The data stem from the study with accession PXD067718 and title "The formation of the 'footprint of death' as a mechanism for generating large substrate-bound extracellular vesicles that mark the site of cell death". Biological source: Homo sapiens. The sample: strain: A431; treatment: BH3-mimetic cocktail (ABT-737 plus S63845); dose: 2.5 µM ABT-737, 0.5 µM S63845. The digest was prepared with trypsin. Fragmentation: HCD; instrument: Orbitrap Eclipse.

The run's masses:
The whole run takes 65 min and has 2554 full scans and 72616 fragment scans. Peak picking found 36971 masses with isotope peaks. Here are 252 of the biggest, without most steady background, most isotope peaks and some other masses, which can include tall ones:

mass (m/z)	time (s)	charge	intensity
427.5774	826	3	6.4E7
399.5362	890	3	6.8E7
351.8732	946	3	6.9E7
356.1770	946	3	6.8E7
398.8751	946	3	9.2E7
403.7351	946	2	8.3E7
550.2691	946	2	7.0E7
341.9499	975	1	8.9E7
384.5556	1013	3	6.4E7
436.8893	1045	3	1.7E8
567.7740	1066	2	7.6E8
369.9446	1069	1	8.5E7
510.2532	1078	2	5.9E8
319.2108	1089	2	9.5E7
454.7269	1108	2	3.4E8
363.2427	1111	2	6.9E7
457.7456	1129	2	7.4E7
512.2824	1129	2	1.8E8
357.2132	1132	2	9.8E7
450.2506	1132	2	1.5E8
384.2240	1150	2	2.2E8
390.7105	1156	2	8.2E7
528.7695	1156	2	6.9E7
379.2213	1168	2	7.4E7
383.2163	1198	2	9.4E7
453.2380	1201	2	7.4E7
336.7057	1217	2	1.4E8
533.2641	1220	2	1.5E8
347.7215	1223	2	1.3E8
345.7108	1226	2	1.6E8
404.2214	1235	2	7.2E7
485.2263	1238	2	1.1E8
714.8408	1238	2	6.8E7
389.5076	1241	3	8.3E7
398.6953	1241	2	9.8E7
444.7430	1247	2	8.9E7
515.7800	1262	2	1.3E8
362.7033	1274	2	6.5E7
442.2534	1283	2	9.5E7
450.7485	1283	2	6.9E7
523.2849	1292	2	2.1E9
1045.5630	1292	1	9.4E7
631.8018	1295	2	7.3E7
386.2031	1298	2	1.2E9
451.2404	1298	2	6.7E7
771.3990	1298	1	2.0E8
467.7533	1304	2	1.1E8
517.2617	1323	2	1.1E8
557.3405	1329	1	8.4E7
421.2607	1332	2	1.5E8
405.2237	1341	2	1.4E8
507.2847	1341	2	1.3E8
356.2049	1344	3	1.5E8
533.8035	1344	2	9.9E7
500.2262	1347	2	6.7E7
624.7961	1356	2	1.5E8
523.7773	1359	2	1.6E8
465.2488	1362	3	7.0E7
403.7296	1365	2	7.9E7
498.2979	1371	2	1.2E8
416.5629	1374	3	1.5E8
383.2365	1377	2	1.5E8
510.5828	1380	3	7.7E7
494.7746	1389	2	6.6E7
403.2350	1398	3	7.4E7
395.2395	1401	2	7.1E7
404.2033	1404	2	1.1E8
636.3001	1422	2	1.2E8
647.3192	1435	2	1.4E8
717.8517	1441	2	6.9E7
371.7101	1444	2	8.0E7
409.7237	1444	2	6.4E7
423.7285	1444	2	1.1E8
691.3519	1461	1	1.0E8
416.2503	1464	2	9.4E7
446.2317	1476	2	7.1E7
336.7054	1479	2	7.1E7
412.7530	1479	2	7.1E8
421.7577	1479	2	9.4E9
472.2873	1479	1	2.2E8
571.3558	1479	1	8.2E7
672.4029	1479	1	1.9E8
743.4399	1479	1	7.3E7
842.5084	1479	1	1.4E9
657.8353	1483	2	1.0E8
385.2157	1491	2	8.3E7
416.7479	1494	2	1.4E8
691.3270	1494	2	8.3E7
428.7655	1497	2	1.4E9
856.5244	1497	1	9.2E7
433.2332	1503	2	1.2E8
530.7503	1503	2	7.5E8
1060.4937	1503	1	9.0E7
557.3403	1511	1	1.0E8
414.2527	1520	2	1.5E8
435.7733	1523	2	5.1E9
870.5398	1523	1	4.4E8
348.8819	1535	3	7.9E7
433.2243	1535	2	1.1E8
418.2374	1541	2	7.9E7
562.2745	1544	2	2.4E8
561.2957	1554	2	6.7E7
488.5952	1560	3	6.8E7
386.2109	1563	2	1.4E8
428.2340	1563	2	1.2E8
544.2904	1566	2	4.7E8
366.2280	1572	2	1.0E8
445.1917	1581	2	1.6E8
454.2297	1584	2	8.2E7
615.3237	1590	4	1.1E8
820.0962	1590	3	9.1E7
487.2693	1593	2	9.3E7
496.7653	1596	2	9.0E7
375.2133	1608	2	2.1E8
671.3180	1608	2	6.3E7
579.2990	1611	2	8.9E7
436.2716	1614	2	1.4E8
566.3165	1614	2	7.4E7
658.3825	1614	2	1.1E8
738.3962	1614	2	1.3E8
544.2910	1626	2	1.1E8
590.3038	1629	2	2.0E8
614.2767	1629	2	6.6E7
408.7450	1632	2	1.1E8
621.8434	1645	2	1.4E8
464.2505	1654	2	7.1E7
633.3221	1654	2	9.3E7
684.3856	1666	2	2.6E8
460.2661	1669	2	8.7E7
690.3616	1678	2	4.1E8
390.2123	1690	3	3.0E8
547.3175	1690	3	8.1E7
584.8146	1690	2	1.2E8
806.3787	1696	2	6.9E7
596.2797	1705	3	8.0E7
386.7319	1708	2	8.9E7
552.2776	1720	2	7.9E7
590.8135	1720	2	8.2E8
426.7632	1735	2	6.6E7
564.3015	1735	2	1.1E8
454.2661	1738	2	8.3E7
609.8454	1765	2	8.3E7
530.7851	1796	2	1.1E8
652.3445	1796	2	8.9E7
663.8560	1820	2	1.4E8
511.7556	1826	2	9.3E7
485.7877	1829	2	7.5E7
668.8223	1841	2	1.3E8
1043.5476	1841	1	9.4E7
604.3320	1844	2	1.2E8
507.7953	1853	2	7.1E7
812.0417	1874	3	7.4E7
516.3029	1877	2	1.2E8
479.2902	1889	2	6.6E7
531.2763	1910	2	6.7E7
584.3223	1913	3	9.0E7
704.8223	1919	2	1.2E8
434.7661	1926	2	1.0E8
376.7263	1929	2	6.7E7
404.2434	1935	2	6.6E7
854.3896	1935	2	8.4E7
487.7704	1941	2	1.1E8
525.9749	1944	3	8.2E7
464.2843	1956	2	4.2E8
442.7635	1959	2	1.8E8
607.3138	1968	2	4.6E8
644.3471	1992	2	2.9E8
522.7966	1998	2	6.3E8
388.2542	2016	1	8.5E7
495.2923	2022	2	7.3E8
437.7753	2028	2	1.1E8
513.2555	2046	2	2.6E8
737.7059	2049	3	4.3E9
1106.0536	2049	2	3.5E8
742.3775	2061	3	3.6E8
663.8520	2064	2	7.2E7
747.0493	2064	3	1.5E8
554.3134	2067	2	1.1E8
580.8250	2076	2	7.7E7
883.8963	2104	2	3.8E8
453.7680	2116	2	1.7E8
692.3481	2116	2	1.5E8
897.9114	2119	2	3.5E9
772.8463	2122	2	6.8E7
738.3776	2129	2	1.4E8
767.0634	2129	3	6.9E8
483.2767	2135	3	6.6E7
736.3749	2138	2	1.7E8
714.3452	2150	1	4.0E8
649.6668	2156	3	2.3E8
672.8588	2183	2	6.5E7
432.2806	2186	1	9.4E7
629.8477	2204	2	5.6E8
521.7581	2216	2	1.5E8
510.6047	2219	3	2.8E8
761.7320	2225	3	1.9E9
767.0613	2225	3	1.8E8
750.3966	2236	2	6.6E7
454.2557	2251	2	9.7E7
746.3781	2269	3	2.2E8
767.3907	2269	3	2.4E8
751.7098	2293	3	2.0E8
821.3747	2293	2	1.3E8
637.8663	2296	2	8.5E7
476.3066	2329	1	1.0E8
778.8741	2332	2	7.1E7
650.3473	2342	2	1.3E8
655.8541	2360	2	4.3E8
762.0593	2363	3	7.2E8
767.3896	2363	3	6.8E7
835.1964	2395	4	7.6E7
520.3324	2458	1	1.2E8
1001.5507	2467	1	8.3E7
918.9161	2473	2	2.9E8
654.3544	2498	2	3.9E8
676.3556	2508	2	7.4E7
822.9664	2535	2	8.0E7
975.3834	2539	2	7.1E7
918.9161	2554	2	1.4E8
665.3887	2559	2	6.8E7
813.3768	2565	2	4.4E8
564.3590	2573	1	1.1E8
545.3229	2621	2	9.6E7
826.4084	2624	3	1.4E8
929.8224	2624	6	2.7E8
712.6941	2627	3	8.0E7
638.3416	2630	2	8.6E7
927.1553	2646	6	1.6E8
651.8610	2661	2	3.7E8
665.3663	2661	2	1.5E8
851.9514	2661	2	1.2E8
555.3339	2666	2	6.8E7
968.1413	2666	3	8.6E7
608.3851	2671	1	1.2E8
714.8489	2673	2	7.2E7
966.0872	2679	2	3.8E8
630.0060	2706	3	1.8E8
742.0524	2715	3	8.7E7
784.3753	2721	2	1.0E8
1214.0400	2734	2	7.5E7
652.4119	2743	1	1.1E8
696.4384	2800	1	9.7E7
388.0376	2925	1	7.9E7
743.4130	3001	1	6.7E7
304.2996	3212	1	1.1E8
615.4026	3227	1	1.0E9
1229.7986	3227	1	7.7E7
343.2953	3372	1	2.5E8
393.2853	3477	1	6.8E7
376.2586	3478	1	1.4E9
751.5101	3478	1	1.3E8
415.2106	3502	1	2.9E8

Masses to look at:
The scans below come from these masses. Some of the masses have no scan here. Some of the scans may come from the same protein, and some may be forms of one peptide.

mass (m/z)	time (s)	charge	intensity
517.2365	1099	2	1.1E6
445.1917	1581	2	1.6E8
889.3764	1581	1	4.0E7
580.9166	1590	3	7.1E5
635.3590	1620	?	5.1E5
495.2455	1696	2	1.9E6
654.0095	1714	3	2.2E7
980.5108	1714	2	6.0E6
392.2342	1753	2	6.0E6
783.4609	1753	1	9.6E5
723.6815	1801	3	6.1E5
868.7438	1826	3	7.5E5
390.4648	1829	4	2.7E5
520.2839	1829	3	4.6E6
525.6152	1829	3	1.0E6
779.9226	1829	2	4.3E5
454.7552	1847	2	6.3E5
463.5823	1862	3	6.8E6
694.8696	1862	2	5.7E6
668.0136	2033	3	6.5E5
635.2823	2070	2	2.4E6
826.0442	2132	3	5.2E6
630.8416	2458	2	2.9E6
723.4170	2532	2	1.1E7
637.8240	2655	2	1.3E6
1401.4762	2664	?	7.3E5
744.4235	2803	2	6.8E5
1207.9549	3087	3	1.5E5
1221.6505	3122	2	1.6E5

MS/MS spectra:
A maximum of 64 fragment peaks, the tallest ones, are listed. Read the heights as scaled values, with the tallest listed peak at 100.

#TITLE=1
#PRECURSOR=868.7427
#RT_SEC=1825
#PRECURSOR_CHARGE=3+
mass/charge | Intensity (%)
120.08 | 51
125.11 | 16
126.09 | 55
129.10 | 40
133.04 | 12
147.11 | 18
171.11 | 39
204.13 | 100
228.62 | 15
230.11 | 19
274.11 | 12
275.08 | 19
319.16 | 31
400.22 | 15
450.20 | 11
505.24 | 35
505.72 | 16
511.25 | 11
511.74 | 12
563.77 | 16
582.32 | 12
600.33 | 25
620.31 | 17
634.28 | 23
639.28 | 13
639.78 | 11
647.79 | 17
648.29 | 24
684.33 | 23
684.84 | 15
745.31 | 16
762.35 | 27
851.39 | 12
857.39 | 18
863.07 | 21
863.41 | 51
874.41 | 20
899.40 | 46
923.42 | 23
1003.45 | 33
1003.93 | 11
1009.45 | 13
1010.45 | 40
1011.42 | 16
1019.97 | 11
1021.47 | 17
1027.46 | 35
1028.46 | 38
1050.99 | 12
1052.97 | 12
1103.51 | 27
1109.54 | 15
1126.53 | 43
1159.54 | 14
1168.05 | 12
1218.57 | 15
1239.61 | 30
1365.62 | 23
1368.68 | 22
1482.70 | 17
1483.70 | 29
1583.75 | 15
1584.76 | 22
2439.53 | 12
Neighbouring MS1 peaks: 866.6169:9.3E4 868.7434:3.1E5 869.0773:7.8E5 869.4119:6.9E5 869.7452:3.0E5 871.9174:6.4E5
Candidates, best first:
* (+42.01)-KTQTVC(+57.02)NFTDGALVQHQEWDGK (0.90)
Peaks accounted for:
| m/z | ion |
|---|---|
| 147.11 | y1+ |
| 204.13 | y2+ |
| 319.16 | y3+ |
| 505.24 | y4+ |
| 634.28 | y5+ |
| 762.35 | y6+ |
| 899.40 | y7+ |
| 450.20 | y7++ |
| 1027.46 | y8+ |
| 1126.53 | y9+ |
| 563.77 | y9++ |
| 1239.61 | y10+ |
| 620.31 | y10++ |
| 684.33 | y12++ |
| 1482.70 | y13+ |
| 1583.75 | y14+ |
| 171.11 | b1+ |
| 400.22 | b3+ |
| 600.33 | b5+ |
| 874.41 | b7+ |
| 1021.47 | b8+ |
| 511.25 | b8++ |
| 647.79 | b11++ |
| 1365.62 | b12+ |
| 129.10 | y1-H2O+ |
| 745.31 | y6-NH3+ |
| 1009.45 | y8-H2O+ |
| 1010.45 | y8-NH3+ |
| 505.72 | y8-NH3++ |
| 582.32 | b5-H2O+ |
| 857.39 | b7-NH3+ |
| 1003.45 | b8-H2O+ |
| 639.28 | b11-NH3++ |
| 863.07 | p-NH3+++ |
| 230.11 | internal TQ |
| 274.11 | internal TDG |
| 275.08 | internal C(+57.02)N |
| 120.08 | Imm-F |
| 133.04 | Imm-C(cam) |
| 648.29 | b11++ 13C |
| 863.41 | p-NH3+++ 13C |
| 1028.46 | y8+ 13C |
| 1483.70 | y13+ 13C |
| 1584.76 | y14+ 13C |

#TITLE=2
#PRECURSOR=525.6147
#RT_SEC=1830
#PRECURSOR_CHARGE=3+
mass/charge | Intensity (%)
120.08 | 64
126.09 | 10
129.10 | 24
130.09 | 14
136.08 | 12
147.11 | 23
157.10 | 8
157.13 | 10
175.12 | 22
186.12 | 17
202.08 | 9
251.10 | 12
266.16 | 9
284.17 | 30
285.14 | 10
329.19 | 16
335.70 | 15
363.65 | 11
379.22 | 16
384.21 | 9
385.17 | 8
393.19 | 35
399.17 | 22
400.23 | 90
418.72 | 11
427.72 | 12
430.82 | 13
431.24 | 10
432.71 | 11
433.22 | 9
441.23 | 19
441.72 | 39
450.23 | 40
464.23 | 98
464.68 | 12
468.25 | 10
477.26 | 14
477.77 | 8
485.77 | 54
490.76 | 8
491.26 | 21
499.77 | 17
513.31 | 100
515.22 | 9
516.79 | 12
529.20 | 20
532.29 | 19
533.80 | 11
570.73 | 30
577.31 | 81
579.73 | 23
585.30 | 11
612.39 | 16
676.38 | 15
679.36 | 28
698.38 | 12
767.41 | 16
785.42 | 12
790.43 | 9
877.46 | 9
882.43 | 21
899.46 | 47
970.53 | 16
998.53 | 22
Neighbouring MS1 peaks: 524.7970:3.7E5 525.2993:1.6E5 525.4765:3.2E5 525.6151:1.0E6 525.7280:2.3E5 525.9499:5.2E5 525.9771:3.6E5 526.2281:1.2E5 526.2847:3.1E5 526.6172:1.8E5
Candidates, best first:
* K(+42.01)REELSNVLAAM(+15.99)R (0.15)
* (+42.01)-KREELSNVLAAM(+15.99)R (0.10)
* something else (0.75)
Same sequence; the site is what is uncertain.
Fragments explained for the first candidate:
| m/z | ion |
|---|---|
| 175.12 | y1+ |
| 393.19 | y3+ |
| 464.23 | y4+ |
| 577.31 | y5+ |
| 676.38 | y6+ |
| 790.43 | y7+ |
| 877.46 | y8+ |
| 585.30 | b4+ |
| 698.38 | b5+ |
| 785.42 | b6+ |
| 899.46 | b7+ |
| 450.23 | b7++ |
| 998.53 | b8+ |
| 499.77 | b8++ |
| 329.19 | y3-CH4SO+ |
| 400.23 | y4-CH4SO+ |
| 513.31 | y5-CH4SO+ |
| 612.39 | y6-CH4SO+ |
| 767.41 | b6-H2O+ |
| 384.21 | b6-H2O++ |
| 882.43 | b7-NH3+ |
| 441.23 | b7-H2O++ |
| 441.72 | b7-NH3++ |
| 490.76 | b8-H2O++ |
| 491.26 | b8-NH3++ |
| 970.53 | a8+ |
| 126.09 | Imm-K(ac)-NH3 |

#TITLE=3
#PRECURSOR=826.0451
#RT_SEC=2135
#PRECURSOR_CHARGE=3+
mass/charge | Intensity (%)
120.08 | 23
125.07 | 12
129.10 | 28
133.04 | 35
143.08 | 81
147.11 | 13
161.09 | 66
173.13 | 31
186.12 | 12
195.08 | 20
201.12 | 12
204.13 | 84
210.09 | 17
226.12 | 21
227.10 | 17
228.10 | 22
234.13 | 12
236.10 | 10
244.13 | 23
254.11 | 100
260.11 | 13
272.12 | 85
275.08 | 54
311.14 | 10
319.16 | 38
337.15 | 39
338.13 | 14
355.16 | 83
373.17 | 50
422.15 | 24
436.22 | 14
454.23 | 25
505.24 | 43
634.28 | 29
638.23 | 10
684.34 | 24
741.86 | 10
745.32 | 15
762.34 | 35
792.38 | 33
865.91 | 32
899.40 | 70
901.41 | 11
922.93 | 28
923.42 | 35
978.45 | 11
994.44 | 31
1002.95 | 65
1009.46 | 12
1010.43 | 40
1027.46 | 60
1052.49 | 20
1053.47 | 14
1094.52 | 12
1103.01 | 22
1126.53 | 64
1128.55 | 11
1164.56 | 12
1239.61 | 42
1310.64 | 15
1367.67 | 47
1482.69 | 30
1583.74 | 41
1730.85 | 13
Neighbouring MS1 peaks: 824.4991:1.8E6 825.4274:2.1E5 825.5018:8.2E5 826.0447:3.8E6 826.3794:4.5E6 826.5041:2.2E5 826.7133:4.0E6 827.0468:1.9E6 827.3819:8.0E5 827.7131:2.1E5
Relative to scan 1, this peptide measures about 128.09 Da lighter. The peaks in common include scan 1's y6+, y7+, y8+, y9+, y10+, y12++, y13+ and y14+. Moved by the same mass: scan 1's b3+ to 272.12 (b2+ here).
Candidates, best first:
* (+42.01)-TQTVC(+57.02)NFTDGALVQHQEWDGK (0.85)
* something else (0.15)
Peaks accounted for:
| m/z | ion |
|---|---|
| 147.11 | y1+ |
| 204.13 | y2+ |
| 319.16 | y3+ |
| 505.24 | y4+ |
| 634.28 | y5+ |
| 762.34 | y6+ |
| 899.40 | y7+ |
| 1027.46 | y8+ |
| 1126.53 | y9+ |
| 1239.61 | y10+ |
| 1310.64 | y11+ |
| 1367.67 | y12+ |
| 684.34 | y12++ |
| 1482.69 | y13+ |
| 741.86 | y13++ |
| 1583.74 | y14+ |
| 792.38 | y14++ |
| 865.91 | y15++ |
| 922.93 | y16++ |
| 1002.95 | y17++ |
| 1052.49 | y18++ |
| 1103.01 | y19++ |
| 272.12 | b2+ |
| 373.17 | b3+ |
| 994.44 | b8+ |
| 129.10 | y1-H2O+ |
| 186.12 | y2-H2O+ |
| 745.32 | y6-NH3+ |
| 1009.46 | y8-H2O+ |
| 1010.43 | y8-NH3+ |
| 254.11 | b2-H2O+ |
| 355.16 | b3-H2O+ |
| 454.23 | b4-H2O+ |
| 244.13 | a2+ |
| 173.13 | internal TV-CO |
| 201.12 | internal TV |
| 260.11 | internal VC(+57.02) |
| 275.08 | internal C(+57.02)N |
| 422.15 | internal C(+57.02)NF |
| 120.08 | Imm-F |
| 133.04 | Imm-C(cam) |

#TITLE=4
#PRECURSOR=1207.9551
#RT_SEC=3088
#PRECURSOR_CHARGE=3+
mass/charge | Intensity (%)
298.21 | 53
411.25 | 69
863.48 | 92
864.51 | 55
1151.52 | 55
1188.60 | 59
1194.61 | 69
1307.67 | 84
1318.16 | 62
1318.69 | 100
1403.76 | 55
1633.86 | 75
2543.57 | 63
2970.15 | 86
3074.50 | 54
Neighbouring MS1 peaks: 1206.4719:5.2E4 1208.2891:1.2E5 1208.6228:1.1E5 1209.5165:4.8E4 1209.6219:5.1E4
Candidates, best first:
* ALLENM(+15.99)EGLFLAVDEIVDGGVILESDPQQVVHR (0.60)
* something else (0.40)
Peaks accounted for:
| m/z | ion |
|---|---|
| 411.25 | y3+ |
| 863.48 | y7+ |
| 1194.61 | y10+ |
| 1307.67 | y11+ |
| 1633.86 | y15+ |
| 298.21 | b3+ |
| 1318.69 | b12+ |

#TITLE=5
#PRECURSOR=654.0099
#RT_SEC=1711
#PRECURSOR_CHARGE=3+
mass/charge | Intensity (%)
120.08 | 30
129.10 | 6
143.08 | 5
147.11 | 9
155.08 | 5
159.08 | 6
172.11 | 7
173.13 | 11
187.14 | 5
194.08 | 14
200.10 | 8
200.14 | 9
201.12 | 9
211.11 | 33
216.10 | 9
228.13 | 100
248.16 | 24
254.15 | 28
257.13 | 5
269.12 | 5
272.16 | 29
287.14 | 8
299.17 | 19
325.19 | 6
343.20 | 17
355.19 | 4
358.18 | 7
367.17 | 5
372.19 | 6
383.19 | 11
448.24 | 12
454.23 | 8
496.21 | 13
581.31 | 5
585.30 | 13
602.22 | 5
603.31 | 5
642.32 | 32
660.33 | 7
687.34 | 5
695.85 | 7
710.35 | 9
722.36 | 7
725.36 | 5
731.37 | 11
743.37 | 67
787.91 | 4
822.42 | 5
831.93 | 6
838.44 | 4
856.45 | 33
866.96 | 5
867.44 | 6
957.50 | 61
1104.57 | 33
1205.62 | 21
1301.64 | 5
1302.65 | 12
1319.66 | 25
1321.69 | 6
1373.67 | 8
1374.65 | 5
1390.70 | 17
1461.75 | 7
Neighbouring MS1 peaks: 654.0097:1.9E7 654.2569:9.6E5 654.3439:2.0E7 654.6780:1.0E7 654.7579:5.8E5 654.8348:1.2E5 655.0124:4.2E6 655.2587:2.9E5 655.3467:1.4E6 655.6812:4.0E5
Candidates, best first:
* VQASLAANTFTITGHAETK (0.99)
Peaks accounted for:
| m/z | ion |
|---|---|
| 147.11 | y1+ |
| 248.16 | y2+ |
| 448.24 | y4+ |
| 585.30 | y5+ |
| 642.32 | y6+ |
| 743.37 | y7+ |
| 372.19 | y7++ |
| 957.50 | y9+ |
| 1205.62 | y11+ |
| 603.31 | y11++ |
| 1319.66 | y12+ |
| 660.33 | y12++ |
| 1390.70 | y13+ |
| 695.85 | y13++ |
| 1461.75 | y14+ |
| 731.37 | y14++ |
| 787.91 | y15++ |
| 228.13 | b2+ |
| 299.17 | b3+ |
| 856.45 | b9+ |
| 1104.57 | b11+ |
| 129.10 | y1-H2O+ |
| 725.36 | y7-H2O+ |
| 1301.64 | y12-H2O+ |
| 1302.65 | y12-NH3+ |
| 1373.67 | y13-NH3+ |
| 687.34 | y13-NH3++ |
| 722.36 | y14-H2O++ |
| 822.42 | y16-H2O++ |
| 211.11 | b2-NH3+ |
| 838.44 | b9-H2O+ |
| 200.14 | a2+ |
| 143.08 | internal AA |
| 159.08 | internal AS |
| 172.11 | internal QA-CO |
| 173.13 | internal SL-CO |
| 200.10 | internal QA |
| 201.12 | internal SL |
| 216.10 | internal NT |
| 254.15 | internal ASL-H2O |
| 257.13 | internal AAN |
| 269.12 | internal QAS-H2O |
| 272.16 | internal ASL |
| 287.14 | internal QAS |
| 343.20 | internal ASLA |
| 367.17 | internal TGHA |
| 120.08 | Imm-F |

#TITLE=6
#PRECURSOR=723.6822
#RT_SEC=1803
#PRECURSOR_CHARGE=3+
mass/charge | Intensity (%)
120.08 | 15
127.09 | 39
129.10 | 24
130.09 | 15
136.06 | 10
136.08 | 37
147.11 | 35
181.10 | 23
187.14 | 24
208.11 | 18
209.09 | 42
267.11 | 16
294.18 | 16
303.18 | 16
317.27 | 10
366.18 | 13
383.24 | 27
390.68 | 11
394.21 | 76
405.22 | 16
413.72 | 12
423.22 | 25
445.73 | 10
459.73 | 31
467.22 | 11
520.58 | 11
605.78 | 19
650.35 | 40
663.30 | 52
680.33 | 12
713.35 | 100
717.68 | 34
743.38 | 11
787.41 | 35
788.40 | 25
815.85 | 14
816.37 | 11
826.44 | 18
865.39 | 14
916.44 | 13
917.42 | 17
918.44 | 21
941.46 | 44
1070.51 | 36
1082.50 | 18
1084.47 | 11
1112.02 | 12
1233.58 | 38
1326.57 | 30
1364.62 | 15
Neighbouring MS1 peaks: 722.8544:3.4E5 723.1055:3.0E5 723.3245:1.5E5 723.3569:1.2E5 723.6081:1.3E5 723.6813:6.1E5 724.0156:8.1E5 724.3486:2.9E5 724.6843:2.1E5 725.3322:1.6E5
Candidates, best first:
* QPLTVEHMYEDISQDHVK (0.99)
Peaks accounted for:
| m/z | ion |
|---|---|
| 147.11 | y1+ |
| 383.24 | y3+ |
| 713.35 | y6+ |
| 826.44 | y7+ |
| 413.72 | y7++ |
| 941.46 | y8+ |
| 1070.51 | y9+ |
| 1233.58 | y10+ |
| 1364.62 | y11+ |
| 815.85 | y13++ |
| 865.39 | y14++ |
| 129.10 | y1-H2O+ |
| 130.09 | y1-NH3+ |
| 405.22 | y7-NH3++ |
| 208.11 | b2-H2O+ |
| 209.09 | b2-NH3+ |
| 423.22 | b4-NH3+ |
| 650.35 | b6-H2O+ |
| 787.41 | b7-H2O+ |
| 788.40 | b7-NH3+ |
| 394.21 | b7-H2O++ |
| 918.44 | b8-H2O+ |
| 459.73 | b8-H2O++ |
| 1082.50 | b9-NH3+ |
| 605.78 | b10-H2O++ |
| 1326.57 | b11-NH3+ |
| 663.30 | b11-H2O++ |
| 717.68 | p-H2O+++ |
| 366.18 | internal VEH |
| 467.22 | internal TVEH |
| 136.08 | Imm-Y |

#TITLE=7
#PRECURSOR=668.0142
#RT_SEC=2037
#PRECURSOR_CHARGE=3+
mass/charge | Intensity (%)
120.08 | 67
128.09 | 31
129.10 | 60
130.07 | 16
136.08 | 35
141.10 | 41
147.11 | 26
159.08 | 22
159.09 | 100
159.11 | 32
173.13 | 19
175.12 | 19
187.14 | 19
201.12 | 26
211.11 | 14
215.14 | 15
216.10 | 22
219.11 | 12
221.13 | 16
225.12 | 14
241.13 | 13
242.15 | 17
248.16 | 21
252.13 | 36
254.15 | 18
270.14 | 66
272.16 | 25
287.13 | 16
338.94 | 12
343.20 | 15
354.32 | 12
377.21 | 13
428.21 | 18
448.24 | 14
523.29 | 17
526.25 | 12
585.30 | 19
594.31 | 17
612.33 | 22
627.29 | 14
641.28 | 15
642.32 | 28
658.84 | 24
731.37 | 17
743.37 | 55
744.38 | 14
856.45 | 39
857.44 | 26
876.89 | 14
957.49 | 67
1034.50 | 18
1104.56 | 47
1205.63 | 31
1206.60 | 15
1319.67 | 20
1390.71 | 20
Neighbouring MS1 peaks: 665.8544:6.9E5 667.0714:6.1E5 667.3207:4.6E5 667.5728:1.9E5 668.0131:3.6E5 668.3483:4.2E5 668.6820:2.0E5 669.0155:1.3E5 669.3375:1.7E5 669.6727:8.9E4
Relative to scan 5, the neutral mass is about 42.01 Da heavier. Shared peaks include that scan's y5+, y6+, y7+, y9+, y11+, y12+, y13+ and y14++. Shifted by that mass: that scan's b2+ to 270.14.
Candidates, best first:
* (+42.01)-VQASLAANTFTITGHAETK (0.85)
* something else (0.15)
Peaks accounted for:
| m/z | ion |
|---|---|
| 147.11 | y1+ |
| 248.16 | y2+ |
| 377.21 | y3+ |
| 448.24 | y4+ |
| 585.30 | y5+ |
| 642.32 | y6+ |
| 743.37 | y7+ |
| 856.45 | y8+ |
| 957.49 | y9+ |
| 1104.56 | y10+ |
| 1205.63 | y11+ |
| 1319.67 | y12+ |
| 1390.71 | y13+ |
| 731.37 | y14++ |
| 270.14 | b2+ |
| 428.21 | b4+ |
| 612.33 | b6+ |
| 129.10 | y1-H2O+ |
| 594.31 | y11-H2O++ |
| 252.13 | b2-H2O+ |
| 523.29 | b5-H2O+ |
| 242.15 | a2+ |
| 159.08 | internal AS |
| 173.13 | internal SL-CO |
| 187.14 | internal TI-CO |
| 201.12 | internal SL |
| 215.14 | internal TI |
| 216.10 | internal NT |
| 254.15 | internal ASL-H2O |
| 272.16 | internal ASL |
| 287.13 | internal QAS |
| 343.20 | internal ASLA |
| 120.08 | Imm-F |

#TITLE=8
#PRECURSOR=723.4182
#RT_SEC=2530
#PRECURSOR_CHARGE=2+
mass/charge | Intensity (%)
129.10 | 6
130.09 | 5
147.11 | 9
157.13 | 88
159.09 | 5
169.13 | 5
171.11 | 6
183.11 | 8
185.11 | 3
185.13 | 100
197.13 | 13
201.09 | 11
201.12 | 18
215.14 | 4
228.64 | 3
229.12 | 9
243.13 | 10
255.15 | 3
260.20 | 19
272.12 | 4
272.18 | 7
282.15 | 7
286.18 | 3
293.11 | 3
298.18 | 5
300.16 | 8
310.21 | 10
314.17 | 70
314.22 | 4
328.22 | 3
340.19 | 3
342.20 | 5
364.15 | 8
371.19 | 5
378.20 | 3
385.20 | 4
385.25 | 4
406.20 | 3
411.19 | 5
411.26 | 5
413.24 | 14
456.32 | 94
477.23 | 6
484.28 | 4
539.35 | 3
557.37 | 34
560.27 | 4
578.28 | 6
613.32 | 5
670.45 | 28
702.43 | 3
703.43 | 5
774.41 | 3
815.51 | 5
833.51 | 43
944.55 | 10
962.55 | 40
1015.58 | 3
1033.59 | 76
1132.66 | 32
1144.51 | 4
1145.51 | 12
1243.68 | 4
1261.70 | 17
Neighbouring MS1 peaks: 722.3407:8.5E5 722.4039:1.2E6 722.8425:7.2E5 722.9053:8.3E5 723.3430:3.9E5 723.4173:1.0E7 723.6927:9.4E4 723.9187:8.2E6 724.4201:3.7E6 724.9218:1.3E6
Candidates, best first:
* ALEVAEYLTPVLK (0.99)
Peaks accounted for:
| m/z | ion |
|---|---|
| 147.11 | y1+ |
| 260.20 | y2+ |
| 456.32 | y4+ |
| 557.37 | y5+ |
| 670.45 | y6+ |
| 833.51 | y7+ |
| 962.55 | y8+ |
| 1033.59 | y9+ |
| 1132.66 | y10+ |
| 1261.70 | y11+ |
| 185.13 | b2+ |
| 314.17 | b3+ |
| 413.24 | b4+ |
| 484.28 | b5+ |
| 613.32 | b6+ |
| 129.10 | y1-H2O+ |
| 130.09 | y1-NH3+ |
| 539.35 | y5-H2O+ |
| 944.55 | y8-H2O+ |
| 1015.58 | y9-H2O+ |
| 157.13 | a2+ |
| 286.18 | a3+ |
| 169.13 | internal PV-CO |
| 171.11 | internal VA |
| 197.13 | internal PV |
| 201.09 | internal AE |
| 201.12 | internal EV-CO |
| 215.14 | internal LT |
| 229.12 | internal EV |
| 243.13 | internal LE |
| 282.15 | internal EVA-H2O |
| 298.18 | internal TPV |
| 300.16 | internal EVA |
| 310.21 | internal PVL |
| 342.20 | internal LEV |
| 364.15 | internal AEY |
| 378.20 | internal YLT |
| 406.20 | internal EYL |
| 411.26 | internal LTPV |
| 477.23 | internal AEYL |

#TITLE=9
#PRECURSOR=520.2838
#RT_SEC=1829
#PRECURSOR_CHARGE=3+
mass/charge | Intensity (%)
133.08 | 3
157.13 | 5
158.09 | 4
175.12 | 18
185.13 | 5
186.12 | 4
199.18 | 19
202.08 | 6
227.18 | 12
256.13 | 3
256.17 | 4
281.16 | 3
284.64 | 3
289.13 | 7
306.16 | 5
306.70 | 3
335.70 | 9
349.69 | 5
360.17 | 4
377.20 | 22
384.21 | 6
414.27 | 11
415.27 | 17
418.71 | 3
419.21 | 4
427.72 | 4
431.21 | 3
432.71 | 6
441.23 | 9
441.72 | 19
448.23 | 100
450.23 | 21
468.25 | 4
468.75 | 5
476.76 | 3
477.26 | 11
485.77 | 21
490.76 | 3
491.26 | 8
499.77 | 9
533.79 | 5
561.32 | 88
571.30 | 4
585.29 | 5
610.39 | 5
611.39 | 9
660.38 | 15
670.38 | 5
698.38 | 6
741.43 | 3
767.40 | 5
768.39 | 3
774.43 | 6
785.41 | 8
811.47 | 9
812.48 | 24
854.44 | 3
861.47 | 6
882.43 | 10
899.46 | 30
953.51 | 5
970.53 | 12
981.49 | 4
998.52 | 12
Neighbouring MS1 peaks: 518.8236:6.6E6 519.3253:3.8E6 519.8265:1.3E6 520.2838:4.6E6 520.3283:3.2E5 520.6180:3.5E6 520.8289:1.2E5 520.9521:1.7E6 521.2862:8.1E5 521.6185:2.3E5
Candidates, best first:
* (+42.01)-KREELSNVLAAMR (0.85)
* something else (0.15)
Peaks accounted for:
| m/z | ion |
|---|---|
| 175.12 | y1+ |
| 306.16 | y2+ |
| 377.20 | y3+ |
| 448.23 | y4+ |
| 561.32 | y5+ |
| 281.16 | y5++ |
| 660.38 | y6+ |
| 774.43 | y7+ |
| 861.47 | y8+ |
| 585.29 | b4+ |
| 698.38 | b5+ |
| 349.69 | b5++ |
| 785.41 | b6+ |
| 899.46 | b7+ |
| 450.23 | b7++ |
| 998.52 | b8+ |
| 499.77 | b8++ |
| 158.09 | y1-NH3+ |
| 289.13 | y2-NH3+ |
| 360.17 | y3-NH3+ |
| 431.21 | y4-NH3+ |
| 284.64 | b4-NH3++ |
| 767.40 | b6-H2O+ |
| 768.39 | b6-NH3+ |
| 384.21 | b6-H2O++ |
| 882.43 | b7-NH3+ |
| 441.23 | b7-H2O++ |
| 441.72 | b7-NH3++ |
| 981.49 | b8-NH3+ |
| 490.76 | b8-H2O++ |
| 491.26 | b8-NH3++ |
| 970.53 | a8+ |
| 157.13 | internal LA-CO |
| 185.13 | internal LA |
| 202.08 | internal SN |
| 256.17 | internal LAA |

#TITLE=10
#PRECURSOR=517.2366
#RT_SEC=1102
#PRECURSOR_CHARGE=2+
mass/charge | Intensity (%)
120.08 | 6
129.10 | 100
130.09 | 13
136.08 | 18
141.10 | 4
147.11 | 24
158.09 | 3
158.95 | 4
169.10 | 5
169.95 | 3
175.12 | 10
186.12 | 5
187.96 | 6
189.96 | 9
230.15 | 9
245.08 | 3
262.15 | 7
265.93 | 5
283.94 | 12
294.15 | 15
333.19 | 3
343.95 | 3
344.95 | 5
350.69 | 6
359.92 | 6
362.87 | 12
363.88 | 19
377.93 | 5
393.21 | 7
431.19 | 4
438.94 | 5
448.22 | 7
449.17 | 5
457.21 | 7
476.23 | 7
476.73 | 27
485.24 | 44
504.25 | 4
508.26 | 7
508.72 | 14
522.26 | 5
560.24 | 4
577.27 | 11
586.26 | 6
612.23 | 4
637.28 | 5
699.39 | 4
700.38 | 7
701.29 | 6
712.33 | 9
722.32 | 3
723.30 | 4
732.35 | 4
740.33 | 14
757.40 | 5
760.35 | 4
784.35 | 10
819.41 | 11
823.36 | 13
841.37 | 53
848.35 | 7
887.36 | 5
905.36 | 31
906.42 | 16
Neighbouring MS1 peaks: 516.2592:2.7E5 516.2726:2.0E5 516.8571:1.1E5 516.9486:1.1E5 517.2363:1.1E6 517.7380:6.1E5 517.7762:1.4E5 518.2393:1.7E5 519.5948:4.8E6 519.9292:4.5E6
Candidates, best first:
* KGFDEYM(+15.99)K (0.99)
Peaks accounted for:
| m/z | ion |
|---|---|
| 147.11 | y1+ |
| 294.15 | y2+ |
| 457.21 | y3+ |
| 586.26 | y4+ |
| 701.29 | y5+ |
| 848.35 | y6+ |
| 905.36 | y7+ |
| 186.12 | b2+ |
| 333.19 | b3+ |
| 448.22 | b4+ |
| 577.27 | b5+ |
| 740.33 | b6+ |
| 887.36 | b7+ |
| 129.10 | y1-H2O+ |
| 130.09 | y1-NH3+ |
| 230.15 | y2-CH4SO+ |
| 393.21 | y3-CH4SO+ |
| 522.26 | y4-CH4SO+ |
| 637.28 | y5-CH4SO+ |
| 841.37 | y7-CH4SO+ |
| 169.10 | b2-NH3+ |
| 431.19 | b4-NH3+ |
| 560.24 | b5-NH3+ |
| 722.32 | b6-H2O+ |
| 723.30 | b6-NH3+ |
| 823.36 | b7-CH4SO+ |
| 712.33 | a6+ |
| 485.24 | p-CH4SO++ |
| 508.72 | p-NH3++ |
| 449.17 | internal GFDE |
| 120.08 | Imm-F |
| 136.08 | Imm-Y |

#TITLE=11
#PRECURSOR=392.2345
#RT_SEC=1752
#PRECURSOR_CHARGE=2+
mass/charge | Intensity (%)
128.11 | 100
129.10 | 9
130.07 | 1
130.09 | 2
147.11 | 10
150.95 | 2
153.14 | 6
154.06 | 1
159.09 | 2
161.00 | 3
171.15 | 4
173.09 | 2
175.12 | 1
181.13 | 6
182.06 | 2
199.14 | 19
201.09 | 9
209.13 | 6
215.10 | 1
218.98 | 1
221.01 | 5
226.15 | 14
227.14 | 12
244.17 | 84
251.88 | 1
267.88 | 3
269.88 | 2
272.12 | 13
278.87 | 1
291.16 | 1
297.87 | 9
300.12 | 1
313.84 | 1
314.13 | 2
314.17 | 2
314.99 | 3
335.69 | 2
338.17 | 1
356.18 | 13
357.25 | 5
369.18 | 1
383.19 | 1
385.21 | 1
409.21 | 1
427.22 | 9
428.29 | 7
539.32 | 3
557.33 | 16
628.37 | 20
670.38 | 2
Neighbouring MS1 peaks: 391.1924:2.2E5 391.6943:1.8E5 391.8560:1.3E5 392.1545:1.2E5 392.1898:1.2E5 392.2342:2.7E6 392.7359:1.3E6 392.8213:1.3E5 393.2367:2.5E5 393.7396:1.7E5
Candidates, best first:
* (+42.01)-LAEALPK (0.85)
* something else (0.15)
Peaks accounted for:
| m/z | ion |
|---|---|
| 147.11 | y1+ |
| 244.17 | y2+ |
| 428.29 | y4+ |
| 557.33 | y5+ |
| 628.37 | y6+ |
| 227.14 | b2+ |
| 356.18 | b3+ |
| 427.22 | b4+ |
| 129.10 | y1-H2O+ |
| 130.09 | y1-NH3+ |
| 226.15 | y2-H2O+ |
| 539.32 | y5-H2O+ |
| 209.13 | b2-H2O+ |
| 338.17 | b3-H2O+ |
| 409.21 | b4-H2O+ |
| 128.11 | a1+ |
| 199.14 | a2+ |
| 173.09 | internal AE-CO |
| 201.09 | internal AE |
| 272.12 | internal AEA |
| 314.17 | internal EAL |
| 385.21 | internal AEAL |

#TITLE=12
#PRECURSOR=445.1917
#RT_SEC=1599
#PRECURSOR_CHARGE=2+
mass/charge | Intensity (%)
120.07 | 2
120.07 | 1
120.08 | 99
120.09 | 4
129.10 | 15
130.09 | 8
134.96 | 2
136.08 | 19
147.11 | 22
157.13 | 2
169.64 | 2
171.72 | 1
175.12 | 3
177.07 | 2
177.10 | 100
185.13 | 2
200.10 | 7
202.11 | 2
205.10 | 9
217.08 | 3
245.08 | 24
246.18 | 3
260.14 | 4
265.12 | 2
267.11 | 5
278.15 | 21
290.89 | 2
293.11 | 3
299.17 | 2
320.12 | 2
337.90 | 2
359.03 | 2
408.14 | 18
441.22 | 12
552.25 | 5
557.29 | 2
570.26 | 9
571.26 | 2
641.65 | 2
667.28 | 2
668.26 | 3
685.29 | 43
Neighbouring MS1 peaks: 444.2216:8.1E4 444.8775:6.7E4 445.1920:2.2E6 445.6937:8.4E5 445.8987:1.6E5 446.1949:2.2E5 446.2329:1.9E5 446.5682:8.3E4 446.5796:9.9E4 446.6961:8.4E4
Candidates, best first:
* GFDEYMK (0.99)
Peaks accounted for:
| m/z | ion |
|---|---|
| 147.11 | y1+ |
| 278.15 | y2+ |
| 441.22 | y3+ |
| 570.26 | y4+ |
| 685.29 | y5+ |
| 205.10 | b2+ |
| 320.12 | b3+ |
| 129.10 | y1-H2O+ |
| 130.09 | y1-NH3+ |
| 260.14 | y2-H2O+ |
| 552.25 | y4-H2O+ |
| 667.28 | y5-H2O+ |
| 668.26 | y5-NH3+ |
| 177.10 | a2+ |
| 217.08 | internal DE-CO |
| 245.08 | internal DE |
| 265.12 | internal EY-CO |
| 293.11 | internal EY |
| 408.14 | internal DEY |
| 120.08 | Imm-F |
| 136.08 | Imm-Y |

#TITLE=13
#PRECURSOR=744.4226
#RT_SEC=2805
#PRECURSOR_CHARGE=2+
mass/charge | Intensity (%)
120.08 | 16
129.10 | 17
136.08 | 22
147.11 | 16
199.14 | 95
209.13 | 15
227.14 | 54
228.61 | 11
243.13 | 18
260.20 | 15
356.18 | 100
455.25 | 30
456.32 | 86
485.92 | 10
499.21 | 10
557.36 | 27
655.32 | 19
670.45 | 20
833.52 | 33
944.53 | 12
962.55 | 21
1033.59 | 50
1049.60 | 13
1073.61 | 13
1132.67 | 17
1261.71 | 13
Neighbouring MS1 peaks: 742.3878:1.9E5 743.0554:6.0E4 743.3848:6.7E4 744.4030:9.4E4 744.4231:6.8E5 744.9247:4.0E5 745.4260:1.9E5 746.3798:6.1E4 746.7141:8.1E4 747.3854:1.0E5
Relative to scan 8, the neutral mass is about 42.01 Da heavier. Shared peaks include that scan's y4+, y5+, y6+, y7+, y8+, y9+, y10+ and y11+. Moved by the same mass: that scan's b2+ to 227.14, b3+ to 356.18, b4+ to 455.25.
Candidates, best first:
* (+42.01)-ALEVAEYLTPVLK (0.85)
* something else (0.15)
Peaks accounted for:
| m/z | ion |
|---|---|
| 147.11 | y1+ |
| 260.20 | y2+ |
| 456.32 | y4+ |
| 557.36 | y5+ |
| 670.45 | y6+ |
| 833.52 | y7+ |
| 962.55 | y8+ |
| 1033.59 | y9+ |
| 1132.67 | y10+ |
| 1261.71 | y11+ |
| 227.14 | b2+ |
| 356.18 | b3+ |
| 455.25 | b4+ |
| 129.10 | y1-H2O+ |
| 944.53 | y8-H2O+ |
| 209.13 | b2-H2O+ |
| 199.14 | a2+ |
| 243.13 | internal LE |
| 136.08 | Imm-Y |

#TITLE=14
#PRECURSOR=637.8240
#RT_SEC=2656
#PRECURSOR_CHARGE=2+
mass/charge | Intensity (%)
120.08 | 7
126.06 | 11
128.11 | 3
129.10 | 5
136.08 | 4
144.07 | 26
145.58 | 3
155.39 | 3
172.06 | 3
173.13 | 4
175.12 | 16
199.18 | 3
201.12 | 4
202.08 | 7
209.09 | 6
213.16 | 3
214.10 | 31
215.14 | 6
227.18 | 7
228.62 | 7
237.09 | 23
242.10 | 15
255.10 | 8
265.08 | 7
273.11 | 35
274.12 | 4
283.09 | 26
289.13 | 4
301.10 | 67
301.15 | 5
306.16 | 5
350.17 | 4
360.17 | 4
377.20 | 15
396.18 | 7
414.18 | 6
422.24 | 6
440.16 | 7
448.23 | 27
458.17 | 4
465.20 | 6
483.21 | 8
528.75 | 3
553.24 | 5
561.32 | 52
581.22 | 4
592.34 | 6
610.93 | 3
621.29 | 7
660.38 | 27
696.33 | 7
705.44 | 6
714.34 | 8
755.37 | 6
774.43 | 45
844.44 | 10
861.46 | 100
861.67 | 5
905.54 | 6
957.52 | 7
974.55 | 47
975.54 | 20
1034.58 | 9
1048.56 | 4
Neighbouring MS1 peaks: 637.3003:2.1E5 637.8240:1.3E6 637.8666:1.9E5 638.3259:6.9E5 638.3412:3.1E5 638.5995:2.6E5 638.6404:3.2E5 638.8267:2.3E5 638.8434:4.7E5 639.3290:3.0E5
Compared with scan 9, the neutral mass is about 284.20 Da lighter. The peaks in common include that scan's y1+, y2+, y3+, y4+, y5+, y6+, y7+ and y8+. Shifted by that mass: scan 9's b4+ to 301.10 (b2+ here), b5+ to 414.18 (b3+ here), b8+ to 714.34 (b6+ here).
Candidates, best first:
* (+42.01)-EELSNVLAAMR (0.85)
* something else (0.15)
Peaks accounted for:
| m/z | ion |
|---|---|
| 175.12 | y1+ |
| 306.16 | y2+ |
| 377.20 | y3+ |
| 448.23 | y4+ |
| 561.32 | y5+ |
| 660.38 | y6+ |
| 774.43 | y7+ |
| 861.46 | y8+ |
| 974.55 | y9+ |
| 172.06 | b1+ |
| 301.10 | b2+ |
| 414.18 | b3+ |
| 714.34 | b6+ |
| 289.13 | y2-NH3+ |
| 360.17 | y3-NH3+ |
| 844.44 | y8-NH3+ |
| 957.52 | y9-NH3+ |
| 283.09 | b2-H2O+ |
| 396.18 | b3-H2O+ |
| 483.21 | b4-H2O+ |
| 696.33 | b6-H2O+ |
| 144.07 | a1+ |
| 273.11 | a2+ |
| 173.13 | internal LS-CO |
| 201.12 | internal LS |
| 202.08 | internal SN |
| 213.16 | internal VL |

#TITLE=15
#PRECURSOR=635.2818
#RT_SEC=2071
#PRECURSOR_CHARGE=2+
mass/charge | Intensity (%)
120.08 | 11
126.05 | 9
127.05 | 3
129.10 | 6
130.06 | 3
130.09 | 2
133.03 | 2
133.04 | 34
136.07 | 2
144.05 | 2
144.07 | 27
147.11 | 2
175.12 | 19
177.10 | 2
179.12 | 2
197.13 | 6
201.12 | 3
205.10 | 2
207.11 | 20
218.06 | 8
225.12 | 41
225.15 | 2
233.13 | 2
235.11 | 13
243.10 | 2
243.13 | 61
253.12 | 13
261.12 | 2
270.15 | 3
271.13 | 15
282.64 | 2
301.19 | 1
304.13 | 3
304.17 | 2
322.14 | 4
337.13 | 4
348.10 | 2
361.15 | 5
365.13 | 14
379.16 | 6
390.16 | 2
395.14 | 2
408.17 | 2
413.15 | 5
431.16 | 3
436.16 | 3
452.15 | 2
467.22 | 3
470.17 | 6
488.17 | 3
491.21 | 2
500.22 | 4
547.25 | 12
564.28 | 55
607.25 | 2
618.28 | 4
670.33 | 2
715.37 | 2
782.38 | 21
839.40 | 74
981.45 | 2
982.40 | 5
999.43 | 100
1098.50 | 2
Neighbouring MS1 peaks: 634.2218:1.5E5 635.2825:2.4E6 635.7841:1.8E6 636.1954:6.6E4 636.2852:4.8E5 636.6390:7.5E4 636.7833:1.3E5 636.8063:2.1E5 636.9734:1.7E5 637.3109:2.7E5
Candidates, best first:
* (+42.01)-EVC(+57.02)GFAPYER (0.70)
* something else (0.30)
Peaks accounted for:
| m/z | ion |
|---|---|
| 175.12 | y1+ |
| 304.17 | y2+ |
| 467.22 | y3+ |
| 564.28 | y4+ |
| 782.38 | y6+ |
| 839.40 | y7+ |
| 999.43 | y8+ |
| 500.22 | y8++ |
| 1098.50 | y9+ |
| 271.13 | b2+ |
| 431.16 | b3+ |
| 488.17 | b4+ |
| 547.25 | y4-NH3+ |
| 618.28 | y5-NH3+ |
| 982.40 | y8-NH3+ |
| 491.21 | y8-H2O++ |
| 253.12 | b2-H2O+ |
| 413.15 | b3-H2O+ |
| 470.17 | b4-H2O+ |
| 144.07 | a1+ |
| 243.13 | a2+ |
| 177.10 | internal GF-CO |
| 205.10 | internal GF |
| 218.06 | internal C(+57.02)G |
| 233.13 | internal PY-CO |
| 261.12 | internal PY |
| 365.13 | internal C(+57.02)GF |
| 390.16 | internal PYE |
| 436.16 | internal C(+57.02)GFA |
| 120.08 | Imm-F |
| 133.04 | Imm-C(cam) |
| 136.07 | Imm-Y |

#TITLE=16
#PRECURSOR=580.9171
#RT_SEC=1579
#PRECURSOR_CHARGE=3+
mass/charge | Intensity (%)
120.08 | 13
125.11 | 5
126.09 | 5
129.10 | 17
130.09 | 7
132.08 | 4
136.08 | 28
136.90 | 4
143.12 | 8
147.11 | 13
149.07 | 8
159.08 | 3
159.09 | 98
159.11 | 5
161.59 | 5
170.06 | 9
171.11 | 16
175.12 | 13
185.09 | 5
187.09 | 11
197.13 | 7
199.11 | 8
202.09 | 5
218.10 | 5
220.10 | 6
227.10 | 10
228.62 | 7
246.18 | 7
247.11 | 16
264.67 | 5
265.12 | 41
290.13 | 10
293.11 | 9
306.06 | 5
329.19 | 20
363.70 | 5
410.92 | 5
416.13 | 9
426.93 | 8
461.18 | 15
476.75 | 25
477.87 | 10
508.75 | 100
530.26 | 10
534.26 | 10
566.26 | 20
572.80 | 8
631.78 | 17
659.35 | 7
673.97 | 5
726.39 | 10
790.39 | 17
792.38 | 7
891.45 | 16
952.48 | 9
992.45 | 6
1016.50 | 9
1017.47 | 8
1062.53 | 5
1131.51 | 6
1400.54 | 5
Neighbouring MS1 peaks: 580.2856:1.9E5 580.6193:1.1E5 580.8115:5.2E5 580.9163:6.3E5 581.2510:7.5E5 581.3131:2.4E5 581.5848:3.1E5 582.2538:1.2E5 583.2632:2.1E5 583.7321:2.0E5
Candidates, best first:
* EYWMDPEGEM(+15.99)KPGR (0.99)
Peaks accounted for:
| m/z | ion |
|---|---|
| 175.12 | y1+ |
| 329.19 | y3+ |
| 790.39 | y7+ |
| 508.75 | y9++ |
| 1131.51 | y10+ |
| 566.26 | y10++ |
| 631.78 | y11++ |
| 293.11 | b2+ |
| 726.39 | y7-CH4SO+ |
| 952.48 | y9-CH4SO+ |
| 476.75 | y9-CH4SO++ |
| 534.26 | y10-CH4SO++ |
| 461.18 | b3-H2O+ |
| 265.12 | a2+ |
| 199.11 | internal PE-CO |
| 227.10 | internal PE |
| 136.08 | Imm-Y |
| 159.09 | Imm-W |

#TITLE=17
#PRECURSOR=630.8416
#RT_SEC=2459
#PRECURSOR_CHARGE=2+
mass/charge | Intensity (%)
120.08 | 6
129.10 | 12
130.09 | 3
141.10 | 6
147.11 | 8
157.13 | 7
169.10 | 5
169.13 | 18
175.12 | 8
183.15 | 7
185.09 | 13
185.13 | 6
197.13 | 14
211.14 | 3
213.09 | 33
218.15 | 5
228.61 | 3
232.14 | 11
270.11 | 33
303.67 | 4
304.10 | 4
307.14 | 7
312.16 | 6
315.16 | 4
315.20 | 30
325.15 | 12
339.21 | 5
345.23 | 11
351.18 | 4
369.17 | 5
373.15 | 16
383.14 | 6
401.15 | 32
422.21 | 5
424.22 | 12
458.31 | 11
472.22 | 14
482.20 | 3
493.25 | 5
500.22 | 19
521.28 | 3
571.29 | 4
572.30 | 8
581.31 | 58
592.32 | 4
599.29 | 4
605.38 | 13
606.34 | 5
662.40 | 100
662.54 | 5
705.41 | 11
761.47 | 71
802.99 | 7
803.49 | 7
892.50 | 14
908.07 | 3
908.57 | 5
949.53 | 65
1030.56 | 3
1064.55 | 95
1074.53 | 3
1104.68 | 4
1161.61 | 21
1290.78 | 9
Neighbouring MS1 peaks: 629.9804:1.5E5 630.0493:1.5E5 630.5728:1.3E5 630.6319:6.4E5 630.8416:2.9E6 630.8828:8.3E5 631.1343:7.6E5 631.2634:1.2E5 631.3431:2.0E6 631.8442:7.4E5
Candidates, best first:
* VPDGMVGFIIGR (0.99)
Peaks accounted for:
| m/z | ion |
|---|---|
| 175.12 | y1+ |
| 232.14 | y2+ |
| 345.23 | y3+ |
| 458.31 | y4+ |
| 605.38 | y5+ |
| 662.40 | y6+ |
| 761.47 | y7+ |
| 892.50 | y8+ |
| 949.53 | y9+ |
| 1064.55 | y10+ |
| 1161.61 | y11+ |
| 581.31 | y11++ |
| 197.13 | b2+ |
| 312.16 | b3+ |
| 369.17 | b4+ |
| 500.22 | b5+ |
| 599.29 | b6+ |
| 572.30 | y11-H2O++ |
| 482.20 | b5-H2O+ |
| 169.13 | a2+ |
| 472.22 | a5+ |
| 571.29 | a6+ |
| 185.09 | internal PD-CO |
| 213.09 | internal PD |
| 270.11 | internal PDG |
| 304.10 | internal DGM |
| 401.15 | internal PDGM |
| 120.08 | Imm-F |

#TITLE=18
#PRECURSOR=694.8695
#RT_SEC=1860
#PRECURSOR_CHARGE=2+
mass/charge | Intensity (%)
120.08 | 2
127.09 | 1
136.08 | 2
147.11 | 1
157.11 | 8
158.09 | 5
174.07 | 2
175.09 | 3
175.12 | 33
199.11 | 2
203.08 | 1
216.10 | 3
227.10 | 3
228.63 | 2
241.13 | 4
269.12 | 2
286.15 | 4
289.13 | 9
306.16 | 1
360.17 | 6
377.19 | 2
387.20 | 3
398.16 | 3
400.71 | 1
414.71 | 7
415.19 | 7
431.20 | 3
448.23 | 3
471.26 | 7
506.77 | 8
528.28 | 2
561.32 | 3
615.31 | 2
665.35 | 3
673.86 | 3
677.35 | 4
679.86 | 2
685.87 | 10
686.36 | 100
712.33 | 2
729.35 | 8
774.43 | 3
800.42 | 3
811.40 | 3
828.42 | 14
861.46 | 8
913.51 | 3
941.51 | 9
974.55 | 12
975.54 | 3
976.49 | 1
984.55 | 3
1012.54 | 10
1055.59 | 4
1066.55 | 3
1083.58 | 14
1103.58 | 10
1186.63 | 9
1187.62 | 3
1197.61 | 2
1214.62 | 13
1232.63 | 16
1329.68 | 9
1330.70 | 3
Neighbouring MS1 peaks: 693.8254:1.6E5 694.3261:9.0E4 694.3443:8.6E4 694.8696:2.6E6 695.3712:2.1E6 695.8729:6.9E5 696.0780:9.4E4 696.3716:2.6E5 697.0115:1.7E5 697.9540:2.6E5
Relative to scan 14, the neutral mass is about 114.09 Da heavier. The peaks in common include that scan's y1+, y2+, y3+, y4+, y5+, y7+, y8+ and y9+. Shifted by that mass: scan 14's b1+ to 286.15 (b2+ here), b2+ to 415.19 (b3+ here), b3+ to 528.28 (b4+ here), b6+ to 828.42 (b7+ here).
Candidates, best first:
* REELSNVLAAMR (0.99)
Peaks accounted for:
| m/z | ion |
|---|---|
| 175.12 | y1+ |
| 306.16 | y2+ |
| 377.19 | y3+ |
| 448.23 | y4+ |
| 561.32 | y5+ |
| 774.43 | y7+ |
| 861.46 | y8+ |
| 974.55 | y9+ |
| 1103.58 | y10+ |
| 1232.63 | y11+ |
| 286.15 | b2+ |
| 415.19 | b3+ |
| 528.28 | b4+ |
| 615.31 | b5+ |
| 729.35 | b6+ |
| 828.42 | b7+ |
| 414.71 | b7++ |
| 941.51 | b8+ |
| 471.26 | b8++ |
| 1012.54 | b9+ |
| 506.77 | b9++ |
| 1083.58 | b10+ |
| 1214.62 | b11+ |
| 157.11 | y1-H2O+ |
| 158.09 | y1-NH3+ |
| 289.13 | y2-NH3+ |
| 360.17 | y3-NH3+ |
| 431.20 | y4-NH3+ |
| 269.12 | b2-NH3+ |
| 398.16 | b3-NH3+ |
| 712.33 | b6-NH3+ |
| 811.40 | b7-NH3+ |
| 1066.55 | b10-NH3+ |
| 387.20 | a3+ |
| 800.42 | a7+ |
| 913.51 | a8+ |
| 984.55 | a9+ |
| 1055.59 | a10+ |
| 1186.63 | a11+ |
| 685.87 | p-H2O++ |
| 686.36 | p-NH3++ |
| 175.09 | internal AM-CO |
| 203.08 | internal AM |

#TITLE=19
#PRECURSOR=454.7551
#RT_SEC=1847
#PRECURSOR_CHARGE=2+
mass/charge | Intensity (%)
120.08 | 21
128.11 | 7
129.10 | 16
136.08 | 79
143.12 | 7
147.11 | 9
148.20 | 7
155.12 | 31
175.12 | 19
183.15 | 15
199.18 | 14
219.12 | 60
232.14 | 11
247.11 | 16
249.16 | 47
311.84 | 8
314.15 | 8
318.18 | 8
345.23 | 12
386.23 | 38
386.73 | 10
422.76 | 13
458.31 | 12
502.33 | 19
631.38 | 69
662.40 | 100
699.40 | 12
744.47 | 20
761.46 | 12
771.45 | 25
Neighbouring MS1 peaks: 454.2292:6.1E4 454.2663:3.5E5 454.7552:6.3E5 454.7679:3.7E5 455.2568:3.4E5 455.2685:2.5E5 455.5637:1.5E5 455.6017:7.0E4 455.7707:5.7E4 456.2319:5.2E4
Against scan 17, the neutral mass is about 352.17 Da lighter. The peaks in common include that scan's y1+, y2+, y3+, y4+, y6+ and y7+. Shifted by that mass: that scan's b6+ to 247.11 (b2+ here).
Candidates, best first:
* M(+15.99)VGFIIGR (0.99)
Peaks accounted for:
| m/z | ion |
|---|---|
| 175.12 | y1+ |
| 232.14 | y2+ |
| 345.23 | y3+ |
| 458.31 | y4+ |
| 662.40 | y6+ |
| 761.46 | y7+ |
| 247.11 | b2+ |
| 219.12 | a2+ |
| 422.76 | p-CH4SO++ |
| 318.18 | internal GFI |
| 120.08 | Imm-F |

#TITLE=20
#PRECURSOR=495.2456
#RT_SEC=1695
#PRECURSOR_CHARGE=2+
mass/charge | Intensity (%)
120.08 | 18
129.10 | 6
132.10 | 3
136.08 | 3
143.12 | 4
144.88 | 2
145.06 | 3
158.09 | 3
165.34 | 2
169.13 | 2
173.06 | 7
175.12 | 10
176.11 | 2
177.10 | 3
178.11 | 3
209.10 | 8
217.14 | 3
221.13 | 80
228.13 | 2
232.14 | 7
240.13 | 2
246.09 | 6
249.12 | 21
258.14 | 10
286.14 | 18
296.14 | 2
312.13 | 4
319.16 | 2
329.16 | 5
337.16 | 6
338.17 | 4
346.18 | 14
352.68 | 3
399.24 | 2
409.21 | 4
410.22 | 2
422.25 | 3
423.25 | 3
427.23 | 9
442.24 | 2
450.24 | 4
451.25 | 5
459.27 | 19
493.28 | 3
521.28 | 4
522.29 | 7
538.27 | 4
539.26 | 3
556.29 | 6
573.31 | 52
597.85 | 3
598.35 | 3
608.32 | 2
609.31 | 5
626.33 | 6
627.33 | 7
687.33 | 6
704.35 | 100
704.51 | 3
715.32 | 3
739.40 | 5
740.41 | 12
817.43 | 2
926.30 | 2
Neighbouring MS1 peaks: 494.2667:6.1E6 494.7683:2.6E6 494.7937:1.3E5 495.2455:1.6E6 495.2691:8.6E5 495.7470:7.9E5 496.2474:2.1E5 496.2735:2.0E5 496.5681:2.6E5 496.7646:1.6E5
Candidates, best first:
* DGIMNLNGR (0.99)
Peaks accounted for:
| m/z | ion |
|---|---|
| 175.12 | y1+ |
| 232.14 | y2+ |
| 346.18 | y3+ |
| 459.27 | y4+ |
| 573.31 | y5+ |
| 704.35 | y6+ |
| 352.68 | y6++ |
| 817.43 | y7+ |
| 173.06 | b2+ |
| 286.14 | b3+ |
| 158.09 | y1-NH3+ |
| 329.16 | y3-NH3+ |
| 442.24 | y4-NH3+ |
| 556.29 | y5-NH3+ |
| 145.06 | a2+ |
| 258.14 | a3+ |
| 228.13 | internal NL |
| 246.09 | internal MN |

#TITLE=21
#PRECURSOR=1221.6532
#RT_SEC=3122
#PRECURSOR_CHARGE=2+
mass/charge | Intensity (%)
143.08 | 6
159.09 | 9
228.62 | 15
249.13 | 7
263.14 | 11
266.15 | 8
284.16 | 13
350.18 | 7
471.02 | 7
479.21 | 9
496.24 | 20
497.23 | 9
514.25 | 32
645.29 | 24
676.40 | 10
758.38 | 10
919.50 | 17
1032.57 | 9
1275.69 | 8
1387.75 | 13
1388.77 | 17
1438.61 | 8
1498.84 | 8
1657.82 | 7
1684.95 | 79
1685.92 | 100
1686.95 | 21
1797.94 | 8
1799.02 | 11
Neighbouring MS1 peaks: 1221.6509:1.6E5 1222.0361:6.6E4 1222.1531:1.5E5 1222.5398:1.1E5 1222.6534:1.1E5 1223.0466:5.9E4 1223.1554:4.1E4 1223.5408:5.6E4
Candidates, best first:
* (+42.01)-QLTEMLPSILNQLGADSLTSLR (0.40)
* something else (0.60)
Peaks accounted for:
| m/z | ion |
|---|---|
| 676.40 | y6+ |
| 919.50 | y9+ |
| 1032.57 | y10+ |
| 1387.75 | y13+ |
| 1684.95 | y16+ |
| 284.16 | b2+ |
| 514.25 | b4+ |
| 645.29 | b5+ |
| 758.38 | b6+ |
| 266.15 | b2-H2O+ |
| 496.24 | b4-H2O+ |
| 143.08 | a1+ |
| 1388.77 | y13+ 13C |

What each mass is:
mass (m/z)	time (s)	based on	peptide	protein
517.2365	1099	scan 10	KGFDEYM(+15.99)K	FABP5
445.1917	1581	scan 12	GFDEYMK	FABP5
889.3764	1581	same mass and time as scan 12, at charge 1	GFDEYMK	FABP5
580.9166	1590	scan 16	EYWMDPEGEM(+15.99)KPGR	SUB1
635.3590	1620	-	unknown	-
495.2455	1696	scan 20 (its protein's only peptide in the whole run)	DGIMNLNGR	GTF2A1 (rests on one peptide)
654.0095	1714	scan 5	VQASLAANTFTITGHAETK	BTF3
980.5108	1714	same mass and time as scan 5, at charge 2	VQASLAANTFTITGHAETK	BTF3
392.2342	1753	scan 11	(+42.01)-LAEALPK	BTF3
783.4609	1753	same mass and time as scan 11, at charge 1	(+42.01)-LAEALPK	BTF3
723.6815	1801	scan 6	QPLTVEHMYEDISQDHVK	ATG3
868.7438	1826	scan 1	(+42.01)-KTQTVC(+57.02)NFTDGALVQHQEWDGK	FABP5
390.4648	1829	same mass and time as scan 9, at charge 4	(+42.01)-KREELSNVLAAMR	RPL36
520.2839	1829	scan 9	(+42.01)-KREELSNVLAAMR	RPL36
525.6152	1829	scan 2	K(+42.01)REELSNVLAAM(+15.99)R (only a guess)	RPL36, if the peptide is right
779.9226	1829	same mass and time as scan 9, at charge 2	(+42.01)-KREELSNVLAAMR	RPL36
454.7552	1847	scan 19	M(+15.99)VGFIIGR	FUBP1 (or a close relative)
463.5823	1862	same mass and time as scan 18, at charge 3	REELSNVLAAMR	RPL36
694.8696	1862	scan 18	REELSNVLAAMR	RPL36
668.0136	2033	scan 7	(+42.01)-VQASLAANTFTITGHAETK	BTF3
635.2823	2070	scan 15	(+42.01)-EVC(+57.02)GFAPYER (uncertain)	RPL36, if the peptide is right
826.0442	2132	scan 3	(+42.01)-TQTVC(+57.02)NFTDGALVQHQEWDGK	FABP5 (or a close relative)
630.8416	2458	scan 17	VPDGMVGFIIGR	FUBP1
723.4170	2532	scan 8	ALEVAEYLTPVLK	ATG3
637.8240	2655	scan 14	(+42.01)-EELSNVLAAMR	RPL36
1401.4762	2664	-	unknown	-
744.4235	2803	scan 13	(+42.01)-ALEVAEYLTPVLK	ATG3
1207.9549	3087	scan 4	ALLENM(+15.99)EGLFLAVDEIVDGGVILESDPQQVVHR (uncertain)	COPZ1, if the peptide is right
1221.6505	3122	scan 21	(+42.01)-QLTEMLPSILNQLGADSLTSLR (only a guess)	BTF3, if the peptide is right

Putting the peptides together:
- Scans 1, 3, 10 and 12: 4 peptides of Fatty acid-binding protein 5 (FABP5, Q01469). These scans cover residues 17-24 and 82-103 of its 135 residues. 1 of the peptides could also come from a close relative.
- Scans 5, 7 and 11: 2 peptides of Transcription factor BTF3 (BTF3, P20290). These scans cover residues 123-141 and 165-171 of its 206 residues. Scan 21 may belong here too.
- Scans 6, 8 and 13: 2 peptides of Ubiquitin-like-conjugating enzyme ATG3 (ATG3, Q9NT62). These scans cover residues 12-24 and 225-242 of its 314 residues.
- Scans 9, 14 and 18: 3 peptides of Large ribosomal subunit protein eL36 (RPL36, Q9Y3U8). These scans cover residues 86-98 of its 105 residues. Scans 2 and 15 may belong here too.
- Scans 17 and 19: 2 peptides of Far upstream element-binding protein 1 (FUBP1, Q96AE4). These scans cover residues 107-118 of its 644 residues. 1 of the peptides could also come from a close relative.